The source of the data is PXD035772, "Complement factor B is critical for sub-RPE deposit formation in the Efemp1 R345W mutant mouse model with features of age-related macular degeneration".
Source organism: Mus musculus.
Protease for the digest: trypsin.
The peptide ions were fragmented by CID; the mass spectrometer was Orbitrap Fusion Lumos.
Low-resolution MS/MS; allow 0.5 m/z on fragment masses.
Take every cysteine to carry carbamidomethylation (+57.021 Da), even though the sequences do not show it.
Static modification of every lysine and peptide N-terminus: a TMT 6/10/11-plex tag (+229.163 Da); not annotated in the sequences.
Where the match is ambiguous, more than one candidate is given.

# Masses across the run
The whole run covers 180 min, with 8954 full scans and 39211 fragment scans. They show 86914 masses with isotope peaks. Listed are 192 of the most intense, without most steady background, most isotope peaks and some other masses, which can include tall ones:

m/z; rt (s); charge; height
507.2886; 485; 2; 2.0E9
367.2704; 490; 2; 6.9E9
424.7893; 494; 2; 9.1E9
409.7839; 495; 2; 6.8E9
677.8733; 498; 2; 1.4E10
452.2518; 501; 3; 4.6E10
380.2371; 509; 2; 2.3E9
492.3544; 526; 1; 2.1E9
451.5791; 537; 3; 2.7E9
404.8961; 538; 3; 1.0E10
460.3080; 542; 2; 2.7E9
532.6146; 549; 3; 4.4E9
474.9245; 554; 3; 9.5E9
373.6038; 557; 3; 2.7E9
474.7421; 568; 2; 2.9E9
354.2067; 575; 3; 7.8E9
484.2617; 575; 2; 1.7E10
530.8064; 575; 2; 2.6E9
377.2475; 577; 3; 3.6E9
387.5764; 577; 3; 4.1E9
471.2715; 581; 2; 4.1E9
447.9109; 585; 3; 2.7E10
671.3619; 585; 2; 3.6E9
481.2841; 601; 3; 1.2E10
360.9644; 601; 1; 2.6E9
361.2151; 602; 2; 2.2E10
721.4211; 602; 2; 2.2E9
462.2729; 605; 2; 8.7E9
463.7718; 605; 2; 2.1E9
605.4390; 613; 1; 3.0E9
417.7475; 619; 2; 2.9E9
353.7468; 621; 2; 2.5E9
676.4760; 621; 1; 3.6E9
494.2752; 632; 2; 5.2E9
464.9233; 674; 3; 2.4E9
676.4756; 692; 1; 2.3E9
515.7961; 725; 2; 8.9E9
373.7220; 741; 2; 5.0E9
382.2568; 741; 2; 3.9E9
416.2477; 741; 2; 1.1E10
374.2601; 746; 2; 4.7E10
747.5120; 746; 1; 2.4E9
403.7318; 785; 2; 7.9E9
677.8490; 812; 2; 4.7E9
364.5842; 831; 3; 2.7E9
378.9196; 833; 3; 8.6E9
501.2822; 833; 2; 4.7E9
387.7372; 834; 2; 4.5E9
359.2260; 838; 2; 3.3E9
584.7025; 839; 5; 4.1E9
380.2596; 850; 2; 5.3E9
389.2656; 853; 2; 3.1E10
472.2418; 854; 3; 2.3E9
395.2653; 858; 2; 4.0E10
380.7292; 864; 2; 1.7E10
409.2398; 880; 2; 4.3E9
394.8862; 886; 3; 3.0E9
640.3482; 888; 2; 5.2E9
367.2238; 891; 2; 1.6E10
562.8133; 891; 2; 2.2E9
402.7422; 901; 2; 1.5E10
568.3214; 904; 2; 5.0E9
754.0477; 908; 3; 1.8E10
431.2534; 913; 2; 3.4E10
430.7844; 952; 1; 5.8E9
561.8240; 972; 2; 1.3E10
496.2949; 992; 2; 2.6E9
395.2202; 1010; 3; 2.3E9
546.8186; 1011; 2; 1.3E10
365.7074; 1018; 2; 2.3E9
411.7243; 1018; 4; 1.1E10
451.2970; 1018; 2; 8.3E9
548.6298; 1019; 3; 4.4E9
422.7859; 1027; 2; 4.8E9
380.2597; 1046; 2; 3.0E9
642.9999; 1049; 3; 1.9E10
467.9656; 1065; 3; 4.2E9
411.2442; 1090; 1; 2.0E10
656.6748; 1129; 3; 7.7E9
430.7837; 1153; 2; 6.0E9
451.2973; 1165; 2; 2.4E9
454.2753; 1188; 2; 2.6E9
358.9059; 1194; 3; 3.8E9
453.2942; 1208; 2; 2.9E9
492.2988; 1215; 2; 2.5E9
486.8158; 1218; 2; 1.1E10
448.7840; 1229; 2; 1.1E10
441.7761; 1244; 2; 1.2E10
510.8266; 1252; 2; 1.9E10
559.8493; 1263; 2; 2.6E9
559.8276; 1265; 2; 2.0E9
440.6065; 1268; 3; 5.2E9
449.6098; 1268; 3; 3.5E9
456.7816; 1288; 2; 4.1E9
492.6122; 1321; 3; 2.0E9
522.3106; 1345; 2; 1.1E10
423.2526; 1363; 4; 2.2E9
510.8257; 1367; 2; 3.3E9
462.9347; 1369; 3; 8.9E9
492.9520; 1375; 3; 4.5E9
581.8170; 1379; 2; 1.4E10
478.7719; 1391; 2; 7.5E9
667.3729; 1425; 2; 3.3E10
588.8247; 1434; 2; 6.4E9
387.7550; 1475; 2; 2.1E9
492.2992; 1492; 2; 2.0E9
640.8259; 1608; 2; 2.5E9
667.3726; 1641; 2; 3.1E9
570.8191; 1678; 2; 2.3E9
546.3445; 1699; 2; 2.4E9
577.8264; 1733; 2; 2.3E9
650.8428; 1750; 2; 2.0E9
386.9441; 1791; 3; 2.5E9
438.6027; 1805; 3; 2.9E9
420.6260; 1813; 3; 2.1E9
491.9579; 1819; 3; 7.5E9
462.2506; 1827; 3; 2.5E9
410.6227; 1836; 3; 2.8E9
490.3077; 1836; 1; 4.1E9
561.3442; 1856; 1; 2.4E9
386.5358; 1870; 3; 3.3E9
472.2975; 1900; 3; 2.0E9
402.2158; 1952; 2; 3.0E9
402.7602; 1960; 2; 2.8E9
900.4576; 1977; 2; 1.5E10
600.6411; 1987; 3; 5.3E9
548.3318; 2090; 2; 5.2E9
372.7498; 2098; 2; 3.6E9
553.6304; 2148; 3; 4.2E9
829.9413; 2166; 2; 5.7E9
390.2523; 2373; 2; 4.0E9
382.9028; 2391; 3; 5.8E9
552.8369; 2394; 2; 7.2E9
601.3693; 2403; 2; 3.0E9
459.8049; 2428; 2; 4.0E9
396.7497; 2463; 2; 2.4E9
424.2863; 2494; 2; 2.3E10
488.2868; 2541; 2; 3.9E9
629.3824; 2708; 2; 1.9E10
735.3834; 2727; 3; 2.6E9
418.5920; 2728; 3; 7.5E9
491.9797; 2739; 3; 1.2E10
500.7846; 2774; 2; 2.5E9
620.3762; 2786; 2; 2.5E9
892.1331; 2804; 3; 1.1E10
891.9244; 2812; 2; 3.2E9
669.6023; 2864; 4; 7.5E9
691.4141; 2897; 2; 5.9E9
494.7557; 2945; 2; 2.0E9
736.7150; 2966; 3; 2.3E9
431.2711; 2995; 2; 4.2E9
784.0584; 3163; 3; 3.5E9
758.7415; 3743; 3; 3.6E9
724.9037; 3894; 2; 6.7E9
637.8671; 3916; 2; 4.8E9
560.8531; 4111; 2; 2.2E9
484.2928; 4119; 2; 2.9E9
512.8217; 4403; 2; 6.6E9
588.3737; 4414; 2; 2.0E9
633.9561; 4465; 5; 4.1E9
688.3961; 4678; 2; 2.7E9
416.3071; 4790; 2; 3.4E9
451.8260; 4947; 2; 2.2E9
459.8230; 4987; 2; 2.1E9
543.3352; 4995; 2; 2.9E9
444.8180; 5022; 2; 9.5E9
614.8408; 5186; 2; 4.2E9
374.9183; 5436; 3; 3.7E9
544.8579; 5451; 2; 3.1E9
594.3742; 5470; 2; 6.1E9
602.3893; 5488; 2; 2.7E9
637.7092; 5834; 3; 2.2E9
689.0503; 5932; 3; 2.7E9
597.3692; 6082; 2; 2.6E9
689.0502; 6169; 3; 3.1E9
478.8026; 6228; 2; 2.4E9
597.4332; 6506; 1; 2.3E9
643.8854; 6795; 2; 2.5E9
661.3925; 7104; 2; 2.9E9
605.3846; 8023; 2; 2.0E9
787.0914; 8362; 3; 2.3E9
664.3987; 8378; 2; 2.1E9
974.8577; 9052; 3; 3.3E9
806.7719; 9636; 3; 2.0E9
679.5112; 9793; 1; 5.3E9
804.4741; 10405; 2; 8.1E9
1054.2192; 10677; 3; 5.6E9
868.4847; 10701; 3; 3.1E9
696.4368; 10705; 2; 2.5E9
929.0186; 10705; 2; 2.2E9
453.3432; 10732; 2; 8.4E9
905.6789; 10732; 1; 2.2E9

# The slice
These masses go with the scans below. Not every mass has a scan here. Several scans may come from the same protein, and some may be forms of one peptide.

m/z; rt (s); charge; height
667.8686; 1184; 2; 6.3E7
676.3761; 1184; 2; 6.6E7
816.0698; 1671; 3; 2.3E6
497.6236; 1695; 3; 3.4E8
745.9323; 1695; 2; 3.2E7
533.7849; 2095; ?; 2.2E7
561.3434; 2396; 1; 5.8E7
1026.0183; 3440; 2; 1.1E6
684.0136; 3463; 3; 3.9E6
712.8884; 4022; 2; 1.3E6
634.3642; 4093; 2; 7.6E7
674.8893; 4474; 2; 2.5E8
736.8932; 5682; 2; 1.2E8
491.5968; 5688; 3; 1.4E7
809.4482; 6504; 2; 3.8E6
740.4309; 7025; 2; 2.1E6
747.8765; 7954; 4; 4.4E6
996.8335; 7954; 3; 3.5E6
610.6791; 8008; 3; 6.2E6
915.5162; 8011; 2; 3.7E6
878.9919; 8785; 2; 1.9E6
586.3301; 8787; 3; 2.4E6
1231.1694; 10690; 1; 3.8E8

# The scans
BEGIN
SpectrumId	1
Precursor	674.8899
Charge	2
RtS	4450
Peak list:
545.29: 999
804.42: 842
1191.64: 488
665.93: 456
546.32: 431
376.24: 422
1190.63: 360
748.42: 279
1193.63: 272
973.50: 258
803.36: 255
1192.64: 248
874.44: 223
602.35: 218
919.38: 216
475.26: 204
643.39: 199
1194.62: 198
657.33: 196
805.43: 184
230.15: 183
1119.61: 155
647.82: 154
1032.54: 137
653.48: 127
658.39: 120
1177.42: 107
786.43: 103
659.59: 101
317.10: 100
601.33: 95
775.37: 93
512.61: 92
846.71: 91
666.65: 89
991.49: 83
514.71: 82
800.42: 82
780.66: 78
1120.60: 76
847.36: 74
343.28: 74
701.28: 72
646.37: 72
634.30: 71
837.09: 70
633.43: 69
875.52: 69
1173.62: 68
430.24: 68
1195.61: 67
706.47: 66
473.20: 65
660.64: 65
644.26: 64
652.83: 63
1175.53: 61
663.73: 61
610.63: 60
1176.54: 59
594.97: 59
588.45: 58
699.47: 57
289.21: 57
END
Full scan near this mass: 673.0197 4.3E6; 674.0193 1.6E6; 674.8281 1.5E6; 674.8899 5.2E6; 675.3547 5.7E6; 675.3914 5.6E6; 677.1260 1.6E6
Peak assignments:
289.21: a1
317.10: b1
376.24: y1
430.24: b2
475.26: y2
545.29: b3
646.37: a4
665.93: precursor-H2O^2
775.37: a5
786.43: y5-H2O
803.36: b5
804.42: y5
805.43: y5 M+1
874.44: b6
875.52: b6 M+1
919.38: y6
973.50: b7
1032.54: y7
Potential peptides: {"SLDEEAVK": 0.99}
Source protein: Alpha-2-macroglobulin-P (A2m, Q6GQT1)

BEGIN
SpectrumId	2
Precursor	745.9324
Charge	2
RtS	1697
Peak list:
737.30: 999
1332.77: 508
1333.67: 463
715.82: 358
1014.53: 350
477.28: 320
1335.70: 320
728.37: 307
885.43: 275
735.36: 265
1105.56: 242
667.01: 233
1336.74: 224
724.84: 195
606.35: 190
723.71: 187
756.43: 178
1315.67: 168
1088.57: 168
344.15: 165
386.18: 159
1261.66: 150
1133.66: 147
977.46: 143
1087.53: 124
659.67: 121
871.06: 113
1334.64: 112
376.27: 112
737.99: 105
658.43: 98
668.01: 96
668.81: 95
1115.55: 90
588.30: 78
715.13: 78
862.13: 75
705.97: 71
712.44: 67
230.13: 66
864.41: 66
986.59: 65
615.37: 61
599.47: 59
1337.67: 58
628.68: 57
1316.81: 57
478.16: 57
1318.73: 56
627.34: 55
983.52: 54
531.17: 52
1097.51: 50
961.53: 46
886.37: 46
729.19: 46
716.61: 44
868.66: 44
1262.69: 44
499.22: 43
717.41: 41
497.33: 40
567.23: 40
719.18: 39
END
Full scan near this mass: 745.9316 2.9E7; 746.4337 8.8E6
Peak assignments:
376.27: y1
386.18: b1
477.28: y2
478.16: y2 M+1
497.33: b2-NH3
588.30: y3-H2O
599.47: a3
606.35: y3
627.34: b3
735.36: y4
737.30: precursor-H2O^2
756.43: b4
864.41: y5
885.43: b5
886.37: b5 M+1
977.46: y6
986.59: a6
1014.53: b6
1087.53: y7-H2O or a7
1088.57: y7-NH3
1097.51: b7-H2O
1105.56: y7
1115.55: b7
Potential peptides: {"RQLEEETK": 0.99}
Source protein: Myosin-8 (Myh8, P13542)

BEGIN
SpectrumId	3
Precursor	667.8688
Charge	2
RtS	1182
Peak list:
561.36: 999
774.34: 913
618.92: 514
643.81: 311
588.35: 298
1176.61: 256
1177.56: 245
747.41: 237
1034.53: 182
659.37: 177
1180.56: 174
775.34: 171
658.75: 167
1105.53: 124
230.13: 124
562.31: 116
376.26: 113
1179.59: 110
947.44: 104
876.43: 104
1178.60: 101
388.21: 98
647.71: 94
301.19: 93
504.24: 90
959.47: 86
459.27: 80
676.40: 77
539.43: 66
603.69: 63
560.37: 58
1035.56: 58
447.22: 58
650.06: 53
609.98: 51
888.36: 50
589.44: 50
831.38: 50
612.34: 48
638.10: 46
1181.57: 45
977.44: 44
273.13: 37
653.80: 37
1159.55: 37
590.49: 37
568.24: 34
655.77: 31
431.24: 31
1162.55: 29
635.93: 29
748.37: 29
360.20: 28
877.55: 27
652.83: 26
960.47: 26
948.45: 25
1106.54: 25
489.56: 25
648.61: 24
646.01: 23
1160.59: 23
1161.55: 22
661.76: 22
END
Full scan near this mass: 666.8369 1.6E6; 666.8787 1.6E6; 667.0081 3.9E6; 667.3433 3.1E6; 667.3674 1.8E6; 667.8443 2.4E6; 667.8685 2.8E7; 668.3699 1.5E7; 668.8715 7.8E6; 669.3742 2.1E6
Peak assignments:
273.13: a1
301.19: b1
360.20: a2
376.26: y1
388.21: b2
431.24: a3
447.22: y2
459.27: b3
504.24: y3
560.37: a4
561.36: y4
562.31: y4 M+1
588.35: b4
589.44: b4 M+1
658.75: precursor-H2O^2
676.40: y5
747.41: y6
748.37: y6 M+1
774.34: b6
775.34: b6 M+1
831.38: b7
876.43: y7
877.55: y7 M+1
888.36: b8
947.44: y8
948.45: y8 M+1
959.47: b9
960.47: b9 M+1
1034.53: y9
1035.56: y9 M+1
Potential peptides: {"ASAEADGGAK": 0.99}
Source protein: Myosin-8 (Myh8, P13542)

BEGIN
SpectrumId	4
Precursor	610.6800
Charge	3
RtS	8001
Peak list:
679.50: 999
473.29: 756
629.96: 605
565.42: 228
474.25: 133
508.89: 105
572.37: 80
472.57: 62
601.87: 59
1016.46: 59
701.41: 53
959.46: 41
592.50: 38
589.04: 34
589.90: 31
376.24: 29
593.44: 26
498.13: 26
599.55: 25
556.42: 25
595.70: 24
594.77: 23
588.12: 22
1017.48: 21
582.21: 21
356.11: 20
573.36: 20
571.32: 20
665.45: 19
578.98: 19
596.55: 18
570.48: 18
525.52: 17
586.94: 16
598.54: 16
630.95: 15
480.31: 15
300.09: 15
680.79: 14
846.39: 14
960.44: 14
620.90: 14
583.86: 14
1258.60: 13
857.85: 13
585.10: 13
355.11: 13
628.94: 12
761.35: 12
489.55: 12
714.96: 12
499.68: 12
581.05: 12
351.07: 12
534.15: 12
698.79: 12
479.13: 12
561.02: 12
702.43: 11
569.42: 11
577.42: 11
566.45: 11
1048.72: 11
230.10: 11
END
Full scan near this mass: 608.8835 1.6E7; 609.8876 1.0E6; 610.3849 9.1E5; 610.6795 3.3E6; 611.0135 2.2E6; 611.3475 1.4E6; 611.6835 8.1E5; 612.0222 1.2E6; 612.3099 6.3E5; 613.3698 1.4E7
Peak assignments:
376.24: y1
473.29: y2
474.25: y2 M+1
508.89: b7^2
556.42: b8-H2O^2
565.42: b8^2
572.37: y3
573.36: y3 M+1
629.96: b9^2
679.50: b10^2
701.41: y4
702.43: y4 M+1
959.46: b6
960.44: b6 M+1
1016.46: b7
1017.48: b7 M+1
Potential peptides: {"ETQEELGLEVPK": 0.99}
Source protein: Mitochondrial coenzyme A diphosphatase NUDT8 (Nudt8, Q9CR24)

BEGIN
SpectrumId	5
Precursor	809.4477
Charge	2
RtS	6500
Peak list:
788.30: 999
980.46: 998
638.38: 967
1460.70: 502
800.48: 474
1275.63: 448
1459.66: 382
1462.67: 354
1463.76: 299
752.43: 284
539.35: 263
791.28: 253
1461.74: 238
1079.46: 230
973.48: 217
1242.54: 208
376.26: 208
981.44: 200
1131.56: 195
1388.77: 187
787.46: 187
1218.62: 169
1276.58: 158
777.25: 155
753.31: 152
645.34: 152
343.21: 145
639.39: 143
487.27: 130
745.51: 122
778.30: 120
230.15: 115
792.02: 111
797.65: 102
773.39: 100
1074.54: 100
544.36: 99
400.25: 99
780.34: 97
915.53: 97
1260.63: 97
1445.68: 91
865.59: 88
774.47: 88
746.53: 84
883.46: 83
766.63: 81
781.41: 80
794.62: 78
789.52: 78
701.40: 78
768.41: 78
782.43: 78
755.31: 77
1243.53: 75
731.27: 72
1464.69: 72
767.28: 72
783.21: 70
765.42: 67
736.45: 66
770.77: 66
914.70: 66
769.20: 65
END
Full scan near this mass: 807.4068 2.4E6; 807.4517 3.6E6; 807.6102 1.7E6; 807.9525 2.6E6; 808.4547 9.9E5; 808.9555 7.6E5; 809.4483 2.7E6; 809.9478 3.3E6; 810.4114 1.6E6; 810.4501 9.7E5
Peak assignments:
343.21: b1
376.26: y1
400.25: b2
487.27: b3
539.35: y2
544.36: b4
638.38: y3
639.39: y3 M+1
645.34: b5
736.45: y4-NH3
800.48: precursor-H2O^2
973.48: y6
980.46: b8
981.44: b8 M+1
1074.54: y7
1079.46: b9
1131.56: y8
1218.62: y9
1242.54: b10
1243.53: b10 M+1
1275.63: y10
1276.58: y10 M+1
Potential peptides: {"IGSGTYGDVYK": 0.99}
Source protein: Mitogen-activated protein kinase kinase kinase kinase 3 (Map4k3, Q99JP0)

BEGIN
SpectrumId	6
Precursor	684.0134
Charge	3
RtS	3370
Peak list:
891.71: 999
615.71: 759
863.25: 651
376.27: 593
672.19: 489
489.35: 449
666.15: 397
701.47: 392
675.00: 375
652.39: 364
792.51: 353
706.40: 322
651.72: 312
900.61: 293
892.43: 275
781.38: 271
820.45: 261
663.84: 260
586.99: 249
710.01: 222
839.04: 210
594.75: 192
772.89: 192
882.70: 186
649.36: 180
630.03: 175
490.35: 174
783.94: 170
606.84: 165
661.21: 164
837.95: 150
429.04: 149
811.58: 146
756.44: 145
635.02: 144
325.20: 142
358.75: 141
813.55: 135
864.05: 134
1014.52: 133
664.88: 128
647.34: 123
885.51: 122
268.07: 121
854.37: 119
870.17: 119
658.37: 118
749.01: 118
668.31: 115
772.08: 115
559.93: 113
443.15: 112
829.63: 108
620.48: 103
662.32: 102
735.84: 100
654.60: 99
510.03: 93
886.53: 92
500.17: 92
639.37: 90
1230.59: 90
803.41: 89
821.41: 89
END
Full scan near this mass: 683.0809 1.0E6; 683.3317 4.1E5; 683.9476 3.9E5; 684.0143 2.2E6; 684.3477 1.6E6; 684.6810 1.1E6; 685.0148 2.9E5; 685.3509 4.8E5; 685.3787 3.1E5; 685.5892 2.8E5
Peak assignments:
325.20: y3^2
376.27: y1
489.35: y2
490.35: y2 M+1
606.84: b9-H2O^2
615.71: b9^2
649.36: y3
663.84: b10-H2O^2
701.47: b11^2
706.40: y4
756.44: b5
781.38: b12^2
803.41: y5-NH3
820.45: y5
821.41: y5 M+1
837.95: b13^2
882.70: y13^2
885.51: b6
1014.52: b7
1230.59: b9
Potential peptides: {"GVNQQEEDTNGCLK": 0.99}
Source protein: Alpha-2-macroglobulin-P (A2m, Q6GQT1)

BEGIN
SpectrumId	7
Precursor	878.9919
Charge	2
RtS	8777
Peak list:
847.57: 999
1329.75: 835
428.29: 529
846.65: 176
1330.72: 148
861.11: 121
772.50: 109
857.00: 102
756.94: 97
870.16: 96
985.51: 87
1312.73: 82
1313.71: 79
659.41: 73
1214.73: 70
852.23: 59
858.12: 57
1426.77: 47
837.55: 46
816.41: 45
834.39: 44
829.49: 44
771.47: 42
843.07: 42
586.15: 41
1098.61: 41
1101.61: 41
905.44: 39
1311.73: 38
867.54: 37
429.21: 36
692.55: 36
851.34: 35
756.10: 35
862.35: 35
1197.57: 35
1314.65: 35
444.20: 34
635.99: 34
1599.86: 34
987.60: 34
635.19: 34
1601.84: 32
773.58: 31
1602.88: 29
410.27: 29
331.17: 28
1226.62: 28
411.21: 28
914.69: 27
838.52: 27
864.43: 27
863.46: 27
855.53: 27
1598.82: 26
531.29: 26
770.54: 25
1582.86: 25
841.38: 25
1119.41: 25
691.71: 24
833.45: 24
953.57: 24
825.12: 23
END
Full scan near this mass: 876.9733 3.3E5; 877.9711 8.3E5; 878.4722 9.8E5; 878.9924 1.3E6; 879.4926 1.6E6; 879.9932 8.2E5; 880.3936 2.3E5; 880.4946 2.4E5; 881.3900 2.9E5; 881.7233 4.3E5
Peak assignments:
410.27: y4-H2O
428.29: y4
429.21: y4 M+1
444.20: b2
531.29: b3
659.41: b4
770.54: y7
772.50: b5
773.58: b5 M+1
855.53: b6-H2O
867.54: y8-NH3
870.16: precursor-H2O^2
985.51: y9
987.60: b7
1098.61: y10
1101.61: b8
1214.73: b9
1226.62: y11
1311.73: b10-H2O
1312.73: b10-NH3
1329.75: b10
1330.72: b10 M+1
1582.86: b13
Potential peptides: {"TLSQITNNIDPVGR": 0.99}
Source protein: Guanine nucleotide-binding protein G(I)/G(S)/G(T) subunit beta-1 (Gnb1, P62874)

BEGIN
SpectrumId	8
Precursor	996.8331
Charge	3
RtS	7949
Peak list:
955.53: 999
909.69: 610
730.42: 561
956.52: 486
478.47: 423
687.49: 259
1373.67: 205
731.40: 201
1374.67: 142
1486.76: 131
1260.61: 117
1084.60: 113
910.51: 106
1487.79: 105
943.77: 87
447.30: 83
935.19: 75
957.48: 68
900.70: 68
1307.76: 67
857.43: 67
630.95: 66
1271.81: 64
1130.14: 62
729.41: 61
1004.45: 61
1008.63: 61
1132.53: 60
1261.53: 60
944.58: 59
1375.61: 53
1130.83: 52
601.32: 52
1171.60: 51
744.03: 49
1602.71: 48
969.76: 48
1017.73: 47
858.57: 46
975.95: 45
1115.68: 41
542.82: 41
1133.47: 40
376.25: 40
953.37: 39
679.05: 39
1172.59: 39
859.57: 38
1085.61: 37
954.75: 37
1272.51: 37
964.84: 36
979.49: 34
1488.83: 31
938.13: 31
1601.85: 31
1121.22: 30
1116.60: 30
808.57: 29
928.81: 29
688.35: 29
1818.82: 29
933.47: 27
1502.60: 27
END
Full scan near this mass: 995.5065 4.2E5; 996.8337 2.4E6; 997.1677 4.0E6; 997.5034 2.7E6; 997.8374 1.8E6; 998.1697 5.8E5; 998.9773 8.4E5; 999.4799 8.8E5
Peak assignments:
376.25: y1
447.30: y2
478.47: y7^2
542.82: y8^2
601.32: b3
687.49: b9^2
729.41: b4
730.42: y5
731.40: y5 M+1
808.57: y13^2
857.43: b5
909.69: b13^2
943.77: b14-H2O^2
955.53: y7
956.52: y7 M+1
1004.45: b6
1008.63: b15-H2O^2
1084.60: y8
1085.61: y8 M+1
1130.14: b17^2
1130.83: y18^2
1132.53: b7
1133.47: b7 M+1
1171.60: y9
1172.59: y9 M+1
1260.61: b8
1261.53: b8 M+1
1271.81: b20^2
1272.51: y10
1373.67: b9
1374.67: b9 M+1
1486.76: b10
1487.79: b10 M+1
1502.60: y12
1601.85: b11
Potential peptides: {"ELEQQM[Oxidation]QQILDDTSEPQPGEAK": 0.99}
Source protein: Carnitine O-palmitoyltransferase 1, liver isoform (Cpt1a, P97742)

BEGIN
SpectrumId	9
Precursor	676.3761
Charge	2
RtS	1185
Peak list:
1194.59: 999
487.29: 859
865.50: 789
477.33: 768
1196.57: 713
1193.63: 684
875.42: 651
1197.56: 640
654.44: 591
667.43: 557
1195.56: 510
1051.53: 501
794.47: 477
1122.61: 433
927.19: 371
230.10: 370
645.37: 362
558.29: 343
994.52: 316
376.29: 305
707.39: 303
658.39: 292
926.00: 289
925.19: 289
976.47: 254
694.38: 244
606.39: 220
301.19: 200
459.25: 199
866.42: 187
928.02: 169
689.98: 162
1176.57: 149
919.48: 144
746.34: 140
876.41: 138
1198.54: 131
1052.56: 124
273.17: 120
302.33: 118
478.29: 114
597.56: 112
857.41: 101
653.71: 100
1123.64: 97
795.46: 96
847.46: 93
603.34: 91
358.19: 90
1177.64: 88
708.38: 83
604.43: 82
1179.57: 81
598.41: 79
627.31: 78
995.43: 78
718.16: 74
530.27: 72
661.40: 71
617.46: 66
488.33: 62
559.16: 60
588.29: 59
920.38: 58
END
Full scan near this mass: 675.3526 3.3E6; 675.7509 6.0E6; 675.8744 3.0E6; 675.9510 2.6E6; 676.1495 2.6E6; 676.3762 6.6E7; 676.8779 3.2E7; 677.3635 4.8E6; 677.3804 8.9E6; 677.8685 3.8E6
Peak assignments:
273.17: a1
301.19: b1
358.19: b2
376.29: y1
459.25: a3
477.33: y2
478.29: y2 M+1
487.29: b3
488.33: b3 M+1
530.27: a4
558.29: b4
559.16: b4 M+1
588.29: y3-H2O
606.39: y3
617.46: a5
627.31: b5-H2O
645.37: b5
667.43: precursor-H2O^2
707.39: y4
708.38: y4 M+1
746.34: b6
794.47: y5
795.46: y5 M+1
847.46: y6-H2O or a7
857.41: b7-H2O
865.50: y6
866.42: y6 M+1
875.42: b7
876.41: b7 M+1
976.47: b8
994.52: y7
995.43: y7 M+1
1051.53: y8
1052.56: y8 M+1
Potential peptides: {"AGEASTETK": 0.99}
Source protein: WW domain-binding protein 4 (Wbp4, Q61048)

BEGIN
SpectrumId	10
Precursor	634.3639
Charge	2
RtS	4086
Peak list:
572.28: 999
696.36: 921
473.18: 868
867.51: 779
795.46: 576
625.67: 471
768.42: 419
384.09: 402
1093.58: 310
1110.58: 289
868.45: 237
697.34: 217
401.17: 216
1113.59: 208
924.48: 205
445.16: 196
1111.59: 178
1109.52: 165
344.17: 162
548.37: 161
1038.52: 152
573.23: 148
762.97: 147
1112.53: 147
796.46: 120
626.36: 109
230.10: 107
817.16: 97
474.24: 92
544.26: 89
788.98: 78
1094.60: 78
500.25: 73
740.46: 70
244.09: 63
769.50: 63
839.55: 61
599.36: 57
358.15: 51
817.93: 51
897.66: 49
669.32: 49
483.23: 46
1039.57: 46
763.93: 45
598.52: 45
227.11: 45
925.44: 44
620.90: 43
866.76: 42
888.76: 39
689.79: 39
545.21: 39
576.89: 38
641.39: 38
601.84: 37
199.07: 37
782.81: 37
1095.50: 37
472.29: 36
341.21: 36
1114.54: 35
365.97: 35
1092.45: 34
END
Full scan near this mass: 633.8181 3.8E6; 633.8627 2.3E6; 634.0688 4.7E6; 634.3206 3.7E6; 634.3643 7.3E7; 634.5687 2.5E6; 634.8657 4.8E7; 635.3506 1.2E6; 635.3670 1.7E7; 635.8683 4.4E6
Peak assignments:
344.17: b1
401.17: y3
445.16: a2
473.18: b2
474.24: b2 M+1
483.23: y4-NH3
500.25: y4
544.26: a3
572.28: b3
573.23: b3 M+1
599.36: y5
625.67: precursor-H2O^2
641.39: a4
669.32: b4
696.36: y6
697.34: y6 M+1
740.46: a5
768.42: b5
769.50: b5 M+1
795.46: y7
796.46: y7 M+1
839.55: a6
867.51: b6
868.45: b6 M+1
924.48: y8
925.44: y8 M+1
1093.58: b8
1094.60: b8 M+1
Potential peptides: {"NEVPVVPER": 0.99}
Source protein: Alpha-2-macroglobulin-P (A2m, Q6GQT1)

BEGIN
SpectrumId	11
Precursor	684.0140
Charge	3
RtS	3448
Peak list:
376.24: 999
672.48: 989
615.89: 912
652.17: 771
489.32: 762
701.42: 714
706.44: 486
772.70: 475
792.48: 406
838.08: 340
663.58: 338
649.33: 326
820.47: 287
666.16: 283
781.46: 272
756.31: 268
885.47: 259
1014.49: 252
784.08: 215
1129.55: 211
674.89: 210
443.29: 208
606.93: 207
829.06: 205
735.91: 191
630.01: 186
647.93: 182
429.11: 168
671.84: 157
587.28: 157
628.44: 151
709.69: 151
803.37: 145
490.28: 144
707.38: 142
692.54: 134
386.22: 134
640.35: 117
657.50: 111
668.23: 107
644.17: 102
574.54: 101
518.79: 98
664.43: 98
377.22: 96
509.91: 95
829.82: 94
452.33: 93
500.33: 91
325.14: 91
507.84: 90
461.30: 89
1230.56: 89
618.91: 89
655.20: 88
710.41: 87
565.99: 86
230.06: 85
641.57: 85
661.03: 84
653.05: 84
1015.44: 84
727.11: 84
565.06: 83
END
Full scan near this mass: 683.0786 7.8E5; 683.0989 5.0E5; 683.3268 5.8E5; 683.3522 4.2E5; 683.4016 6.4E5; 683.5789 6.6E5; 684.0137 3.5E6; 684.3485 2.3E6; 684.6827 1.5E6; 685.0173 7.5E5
The same precursor as scan 6. Recurring here: that scan's b12^2, b13^2, y1, y2, y3, y3^2, y4 and y5.
Peak assignments:
325.14: y3^2
376.24: y1
377.22: y1 M+1
386.22: b2
461.30: y6^2
489.32: y2
490.28: y2 M+1
500.33: b3
507.84: b7^2
509.91: y7-H2O^2
518.79: y7^2
606.93: b9-H2O^2
615.89: b9^2
628.44: b4
647.93: y9^2
649.33: y3
692.54: b11-H2O^2
701.42: b11^2
706.44: y4
707.38: y4 M+1
756.31: b5
781.46: b12^2
803.37: y5-NH3
820.47: y5
829.06: b13-H2O^2
838.08: b13^2
885.47: b6
1014.49: b7
1015.44: b7 M+1
1129.55: b8
1230.56: b9
Potential peptides: {"GVNQQEEDTNGCLK": 0.99}
Source protein: Alpha-2-macroglobulin-P (A2m, Q6GQT1)

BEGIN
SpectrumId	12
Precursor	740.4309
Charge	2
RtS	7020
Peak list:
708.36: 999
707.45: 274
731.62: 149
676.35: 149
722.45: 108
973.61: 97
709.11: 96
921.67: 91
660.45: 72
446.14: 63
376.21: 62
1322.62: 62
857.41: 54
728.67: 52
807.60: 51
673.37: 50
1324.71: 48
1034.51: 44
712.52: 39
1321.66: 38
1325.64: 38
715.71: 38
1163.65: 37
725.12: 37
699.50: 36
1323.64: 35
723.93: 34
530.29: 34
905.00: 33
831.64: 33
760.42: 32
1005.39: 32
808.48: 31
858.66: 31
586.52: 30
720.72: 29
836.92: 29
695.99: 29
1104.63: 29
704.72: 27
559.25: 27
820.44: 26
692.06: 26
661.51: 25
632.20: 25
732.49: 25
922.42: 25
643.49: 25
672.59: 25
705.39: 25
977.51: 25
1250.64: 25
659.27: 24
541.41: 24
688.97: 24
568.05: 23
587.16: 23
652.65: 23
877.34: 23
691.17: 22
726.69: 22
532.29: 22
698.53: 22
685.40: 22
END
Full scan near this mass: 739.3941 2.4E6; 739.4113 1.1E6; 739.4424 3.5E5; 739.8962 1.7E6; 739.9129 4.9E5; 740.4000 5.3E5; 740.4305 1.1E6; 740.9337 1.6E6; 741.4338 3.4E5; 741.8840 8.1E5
Peak assignments:
376.21: y1
446.14: b2
541.41: b3-H2O
559.25: b3
643.49: y4-NH3
660.45: y4
661.51: y4 M+1
673.37: b4
731.62: precursor-H2O^2
807.60: y5
808.48: y5 M+1
820.44: b5
877.34: b6
921.67: y6
1005.39: b7
1034.51: y7
1104.63: b8
1163.65: y8
Potential peptides: {"SEINFGQVK": 0.99}
Source protein: Mitogen-activated protein kinase kinase kinase kinase 3 (Map4k3, Q99JP0)

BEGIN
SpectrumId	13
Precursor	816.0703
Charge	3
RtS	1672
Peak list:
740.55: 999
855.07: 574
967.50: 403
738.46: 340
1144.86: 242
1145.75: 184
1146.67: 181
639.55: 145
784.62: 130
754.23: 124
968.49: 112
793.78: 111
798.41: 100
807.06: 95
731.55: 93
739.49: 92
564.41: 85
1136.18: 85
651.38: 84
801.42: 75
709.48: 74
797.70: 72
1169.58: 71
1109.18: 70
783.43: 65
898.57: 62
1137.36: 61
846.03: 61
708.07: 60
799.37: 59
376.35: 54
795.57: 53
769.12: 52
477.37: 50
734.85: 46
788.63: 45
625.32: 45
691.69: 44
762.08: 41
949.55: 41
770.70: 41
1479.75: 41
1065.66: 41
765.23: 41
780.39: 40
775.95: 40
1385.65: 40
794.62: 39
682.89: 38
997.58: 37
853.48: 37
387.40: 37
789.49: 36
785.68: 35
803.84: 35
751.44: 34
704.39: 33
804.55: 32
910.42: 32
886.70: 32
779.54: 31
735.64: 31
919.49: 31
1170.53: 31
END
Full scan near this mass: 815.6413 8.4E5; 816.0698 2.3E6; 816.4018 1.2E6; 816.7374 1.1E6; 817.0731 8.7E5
Peak assignments:
477.37: y2
564.41: y3
639.55: b10^2
651.38: y4
682.89: b11^2
731.55: b12-H2O^2
738.46: y5
739.49: y5 M+1
740.55: b12^2
769.12: b13^2
784.62: b5-H2O
785.68: b5-H2O M+1
853.48: y6
855.07: b15^2
898.57: b16^2
910.42: y7
949.55: y8-H2O
967.50: y8
968.49: y8 M+1
1169.58: y10
1170.53: y10 M+1
1385.65: y12
1479.75: b12
Potential peptides: {"SSLRETTGSESDGGDSSSTK": 0.99}
Source protein: Isoform 3 of SH3 domain-containing kinase-binding protein 1 (Sh3kbp1, Q8R550-3) (or a close relative)

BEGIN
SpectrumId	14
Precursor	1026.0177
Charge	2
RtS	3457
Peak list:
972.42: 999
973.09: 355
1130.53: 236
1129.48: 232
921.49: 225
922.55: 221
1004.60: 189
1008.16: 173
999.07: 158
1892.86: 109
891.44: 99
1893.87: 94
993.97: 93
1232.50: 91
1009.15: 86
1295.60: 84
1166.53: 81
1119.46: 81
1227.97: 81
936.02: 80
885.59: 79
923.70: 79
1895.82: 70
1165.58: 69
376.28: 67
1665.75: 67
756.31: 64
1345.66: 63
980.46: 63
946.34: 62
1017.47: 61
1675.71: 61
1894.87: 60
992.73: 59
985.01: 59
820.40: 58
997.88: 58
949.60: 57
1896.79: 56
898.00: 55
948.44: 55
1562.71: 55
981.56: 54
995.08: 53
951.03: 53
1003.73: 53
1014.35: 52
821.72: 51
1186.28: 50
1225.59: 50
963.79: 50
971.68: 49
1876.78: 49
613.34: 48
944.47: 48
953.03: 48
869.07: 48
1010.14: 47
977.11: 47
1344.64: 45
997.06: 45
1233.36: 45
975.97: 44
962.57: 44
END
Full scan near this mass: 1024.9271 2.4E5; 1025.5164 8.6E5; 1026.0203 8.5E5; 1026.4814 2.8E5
Peak assignments:
376.28: y1
756.31: b5
820.40: y5
885.59: b6
921.49: y6
1129.48: b8
1165.58: y8
1344.64: b10
Potential peptides: {"GVNQQEEDTNGCLK selected as M+1": 0.45, "GVNQQEEDTN[Deamidated]GCLK": 0.40}
Either deamidation, or the instrument picked a heavier isotope.
Source protein: Alpha-2-macroglobulin-P (A2m, Q6GQT1)

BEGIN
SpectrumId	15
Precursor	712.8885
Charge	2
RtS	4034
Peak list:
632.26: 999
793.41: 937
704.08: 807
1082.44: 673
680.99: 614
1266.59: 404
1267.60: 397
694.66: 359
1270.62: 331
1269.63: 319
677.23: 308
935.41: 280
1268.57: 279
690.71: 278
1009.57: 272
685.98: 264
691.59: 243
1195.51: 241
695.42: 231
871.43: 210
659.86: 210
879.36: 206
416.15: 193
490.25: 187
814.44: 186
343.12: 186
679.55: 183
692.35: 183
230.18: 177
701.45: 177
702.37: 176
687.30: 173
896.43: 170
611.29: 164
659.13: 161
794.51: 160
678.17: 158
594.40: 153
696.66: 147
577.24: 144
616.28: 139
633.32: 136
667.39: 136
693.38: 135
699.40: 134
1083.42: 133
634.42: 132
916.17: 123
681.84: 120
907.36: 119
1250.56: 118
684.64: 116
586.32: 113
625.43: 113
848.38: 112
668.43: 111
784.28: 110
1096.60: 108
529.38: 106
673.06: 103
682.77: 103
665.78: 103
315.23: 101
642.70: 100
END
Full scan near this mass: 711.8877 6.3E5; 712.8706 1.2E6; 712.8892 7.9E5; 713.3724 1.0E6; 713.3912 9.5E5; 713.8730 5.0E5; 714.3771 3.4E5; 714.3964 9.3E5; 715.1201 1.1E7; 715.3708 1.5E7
Peak assignments:
416.15: b2
529.38: b3
586.32: b4
611.29: y6
687.30: a5
704.08: precursor-H2O^2
814.44: b6
871.43: b7
879.36: y9-NH3
896.43: y9
1009.57: y10
1096.60: b9
1250.56: b11
Potential peptides: {"GELGEVGPQGPR": 0.90}
Source protein: Collagen type V alpha 3 chain (Col5a3, Q9JLI2)

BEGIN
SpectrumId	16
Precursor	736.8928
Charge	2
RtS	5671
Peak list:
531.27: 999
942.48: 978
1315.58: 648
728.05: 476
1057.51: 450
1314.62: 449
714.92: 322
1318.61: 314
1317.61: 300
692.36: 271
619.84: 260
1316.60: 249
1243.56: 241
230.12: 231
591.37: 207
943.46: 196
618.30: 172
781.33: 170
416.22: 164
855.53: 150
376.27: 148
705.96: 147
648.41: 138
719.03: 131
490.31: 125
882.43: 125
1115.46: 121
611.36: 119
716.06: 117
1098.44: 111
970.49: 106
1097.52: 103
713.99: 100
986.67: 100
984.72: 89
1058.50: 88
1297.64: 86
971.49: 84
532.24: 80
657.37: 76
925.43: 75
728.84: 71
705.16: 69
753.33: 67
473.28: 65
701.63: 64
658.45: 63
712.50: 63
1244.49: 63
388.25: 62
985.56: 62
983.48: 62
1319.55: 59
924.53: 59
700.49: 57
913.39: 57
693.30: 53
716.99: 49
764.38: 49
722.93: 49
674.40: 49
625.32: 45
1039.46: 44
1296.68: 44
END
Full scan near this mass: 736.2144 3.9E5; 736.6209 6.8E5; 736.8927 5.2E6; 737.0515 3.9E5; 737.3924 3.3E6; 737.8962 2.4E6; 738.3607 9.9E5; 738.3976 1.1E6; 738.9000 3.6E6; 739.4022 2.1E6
Peak assignments:
376.27: y1
388.25: a1
416.22: b1
473.28: y2-NH3
490.31: y2
531.27: b2
532.24: b2 M+1
591.37: y3
618.30: b3
674.40: y4-H2O
692.36: y4
693.30: y4 M+1
728.05: precursor-H2O^2
753.33: a4
764.38: b4-NH3
781.33: b4
855.53: y5
882.43: b5
924.53: y6-H2O
925.43: y6-NH3
942.48: y6
943.46: y6 M+1
983.48: b6
1039.46: y7-H2O
1057.51: y7
1058.50: y7 M+1
1097.52: b7
Potential peptides: {"WDSYTTNK": 0.99}
Source protein: Guanine nucleotide-binding protein G(I)/G(S)/G(T) subunit beta-1 (Gnb1, P62874) (or a close relative)

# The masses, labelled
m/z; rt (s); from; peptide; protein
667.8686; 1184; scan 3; ASAEADGGAK; Myh8
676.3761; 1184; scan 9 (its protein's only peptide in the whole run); AGEASTETK; Wbp4 (rests on one peptide)
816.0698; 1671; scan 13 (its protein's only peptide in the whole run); SSLRETTGSESDGGDSSSTK; Sh3kbp1 (or a close relative) (rests on one peptide)
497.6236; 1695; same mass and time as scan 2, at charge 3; RQLEEETK; Myh8
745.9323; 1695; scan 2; RQLEEETK; Myh8
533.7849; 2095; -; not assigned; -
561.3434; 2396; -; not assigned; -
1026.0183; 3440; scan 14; GVNQQEEDTNGCLK selected as M+1 (uncertain); A2m
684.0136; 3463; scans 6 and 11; GVNQQEEDTNGCLK; A2m
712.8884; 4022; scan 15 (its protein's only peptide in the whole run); GELGEVGPQGPR; Col5a3 (rests on one peptide)
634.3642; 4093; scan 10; NEVPVVPER; A2m
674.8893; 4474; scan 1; SLDEEAVK; A2m
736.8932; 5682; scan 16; WDSYTTNK; Gnb1 (or a close relative)
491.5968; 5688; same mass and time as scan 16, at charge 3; WDSYTTNK; Gnb1 (or a close relative)
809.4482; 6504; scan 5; IGSGTYGDVYK; Map4k3
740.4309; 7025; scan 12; SEINFGQVK; Map4k3
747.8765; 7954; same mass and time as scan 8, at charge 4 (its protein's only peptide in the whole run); ELEQQM[Oxidation]QQILDDTSEPQPGEAK; Cpt1a (rests on one peptide)
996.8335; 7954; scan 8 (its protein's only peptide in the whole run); ELEQQM[Oxidation]QQILDDTSEPQPGEAK; Cpt1a (rests on one peptide)
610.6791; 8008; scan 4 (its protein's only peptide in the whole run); ETQEELGLEVPK; Nudt8 (rests on one peptide)
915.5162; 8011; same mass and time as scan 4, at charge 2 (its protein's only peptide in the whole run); ETQEELGLEVPK; Nudt8 (rests on one peptide)
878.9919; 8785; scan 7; TLSQITNNIDPVGR; Gnb1
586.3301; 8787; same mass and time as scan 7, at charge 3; TLSQITNNIDPVGR; Gnb1
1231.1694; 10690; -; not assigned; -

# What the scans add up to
- Scans 1, 6, 10, 11 and 14: 3 peptides of Alpha-2-macroglobulin-P (A2m, Q6GQT1). These scans cover residues 639-652, 885-893 and 1169-1176 of its 1474 residues.
- Scans 2 and 3: 2 peptides of Myosin-8 (Myh8, P13542). These scans cover residues 628-637 and 1320-1327 of its 1937 residues.
- Scans 5 and 12: 2 peptides of Mitogen-activated protein kinase kinase kinase kinase 3 (Map4k3, Q99JP0). These scans cover residues 22-32 and 329-337 of its 894 residues.
- Scans 7 and 16: 2 peptides of Guanine nucleotide-binding protein G(I)/G(S)/G(T) subunit beta-1 (Gnb1, P62874). These scans cover residues 29-42 and 82-89 of its 340 residues. 1 of the peptides could also come from a close relative.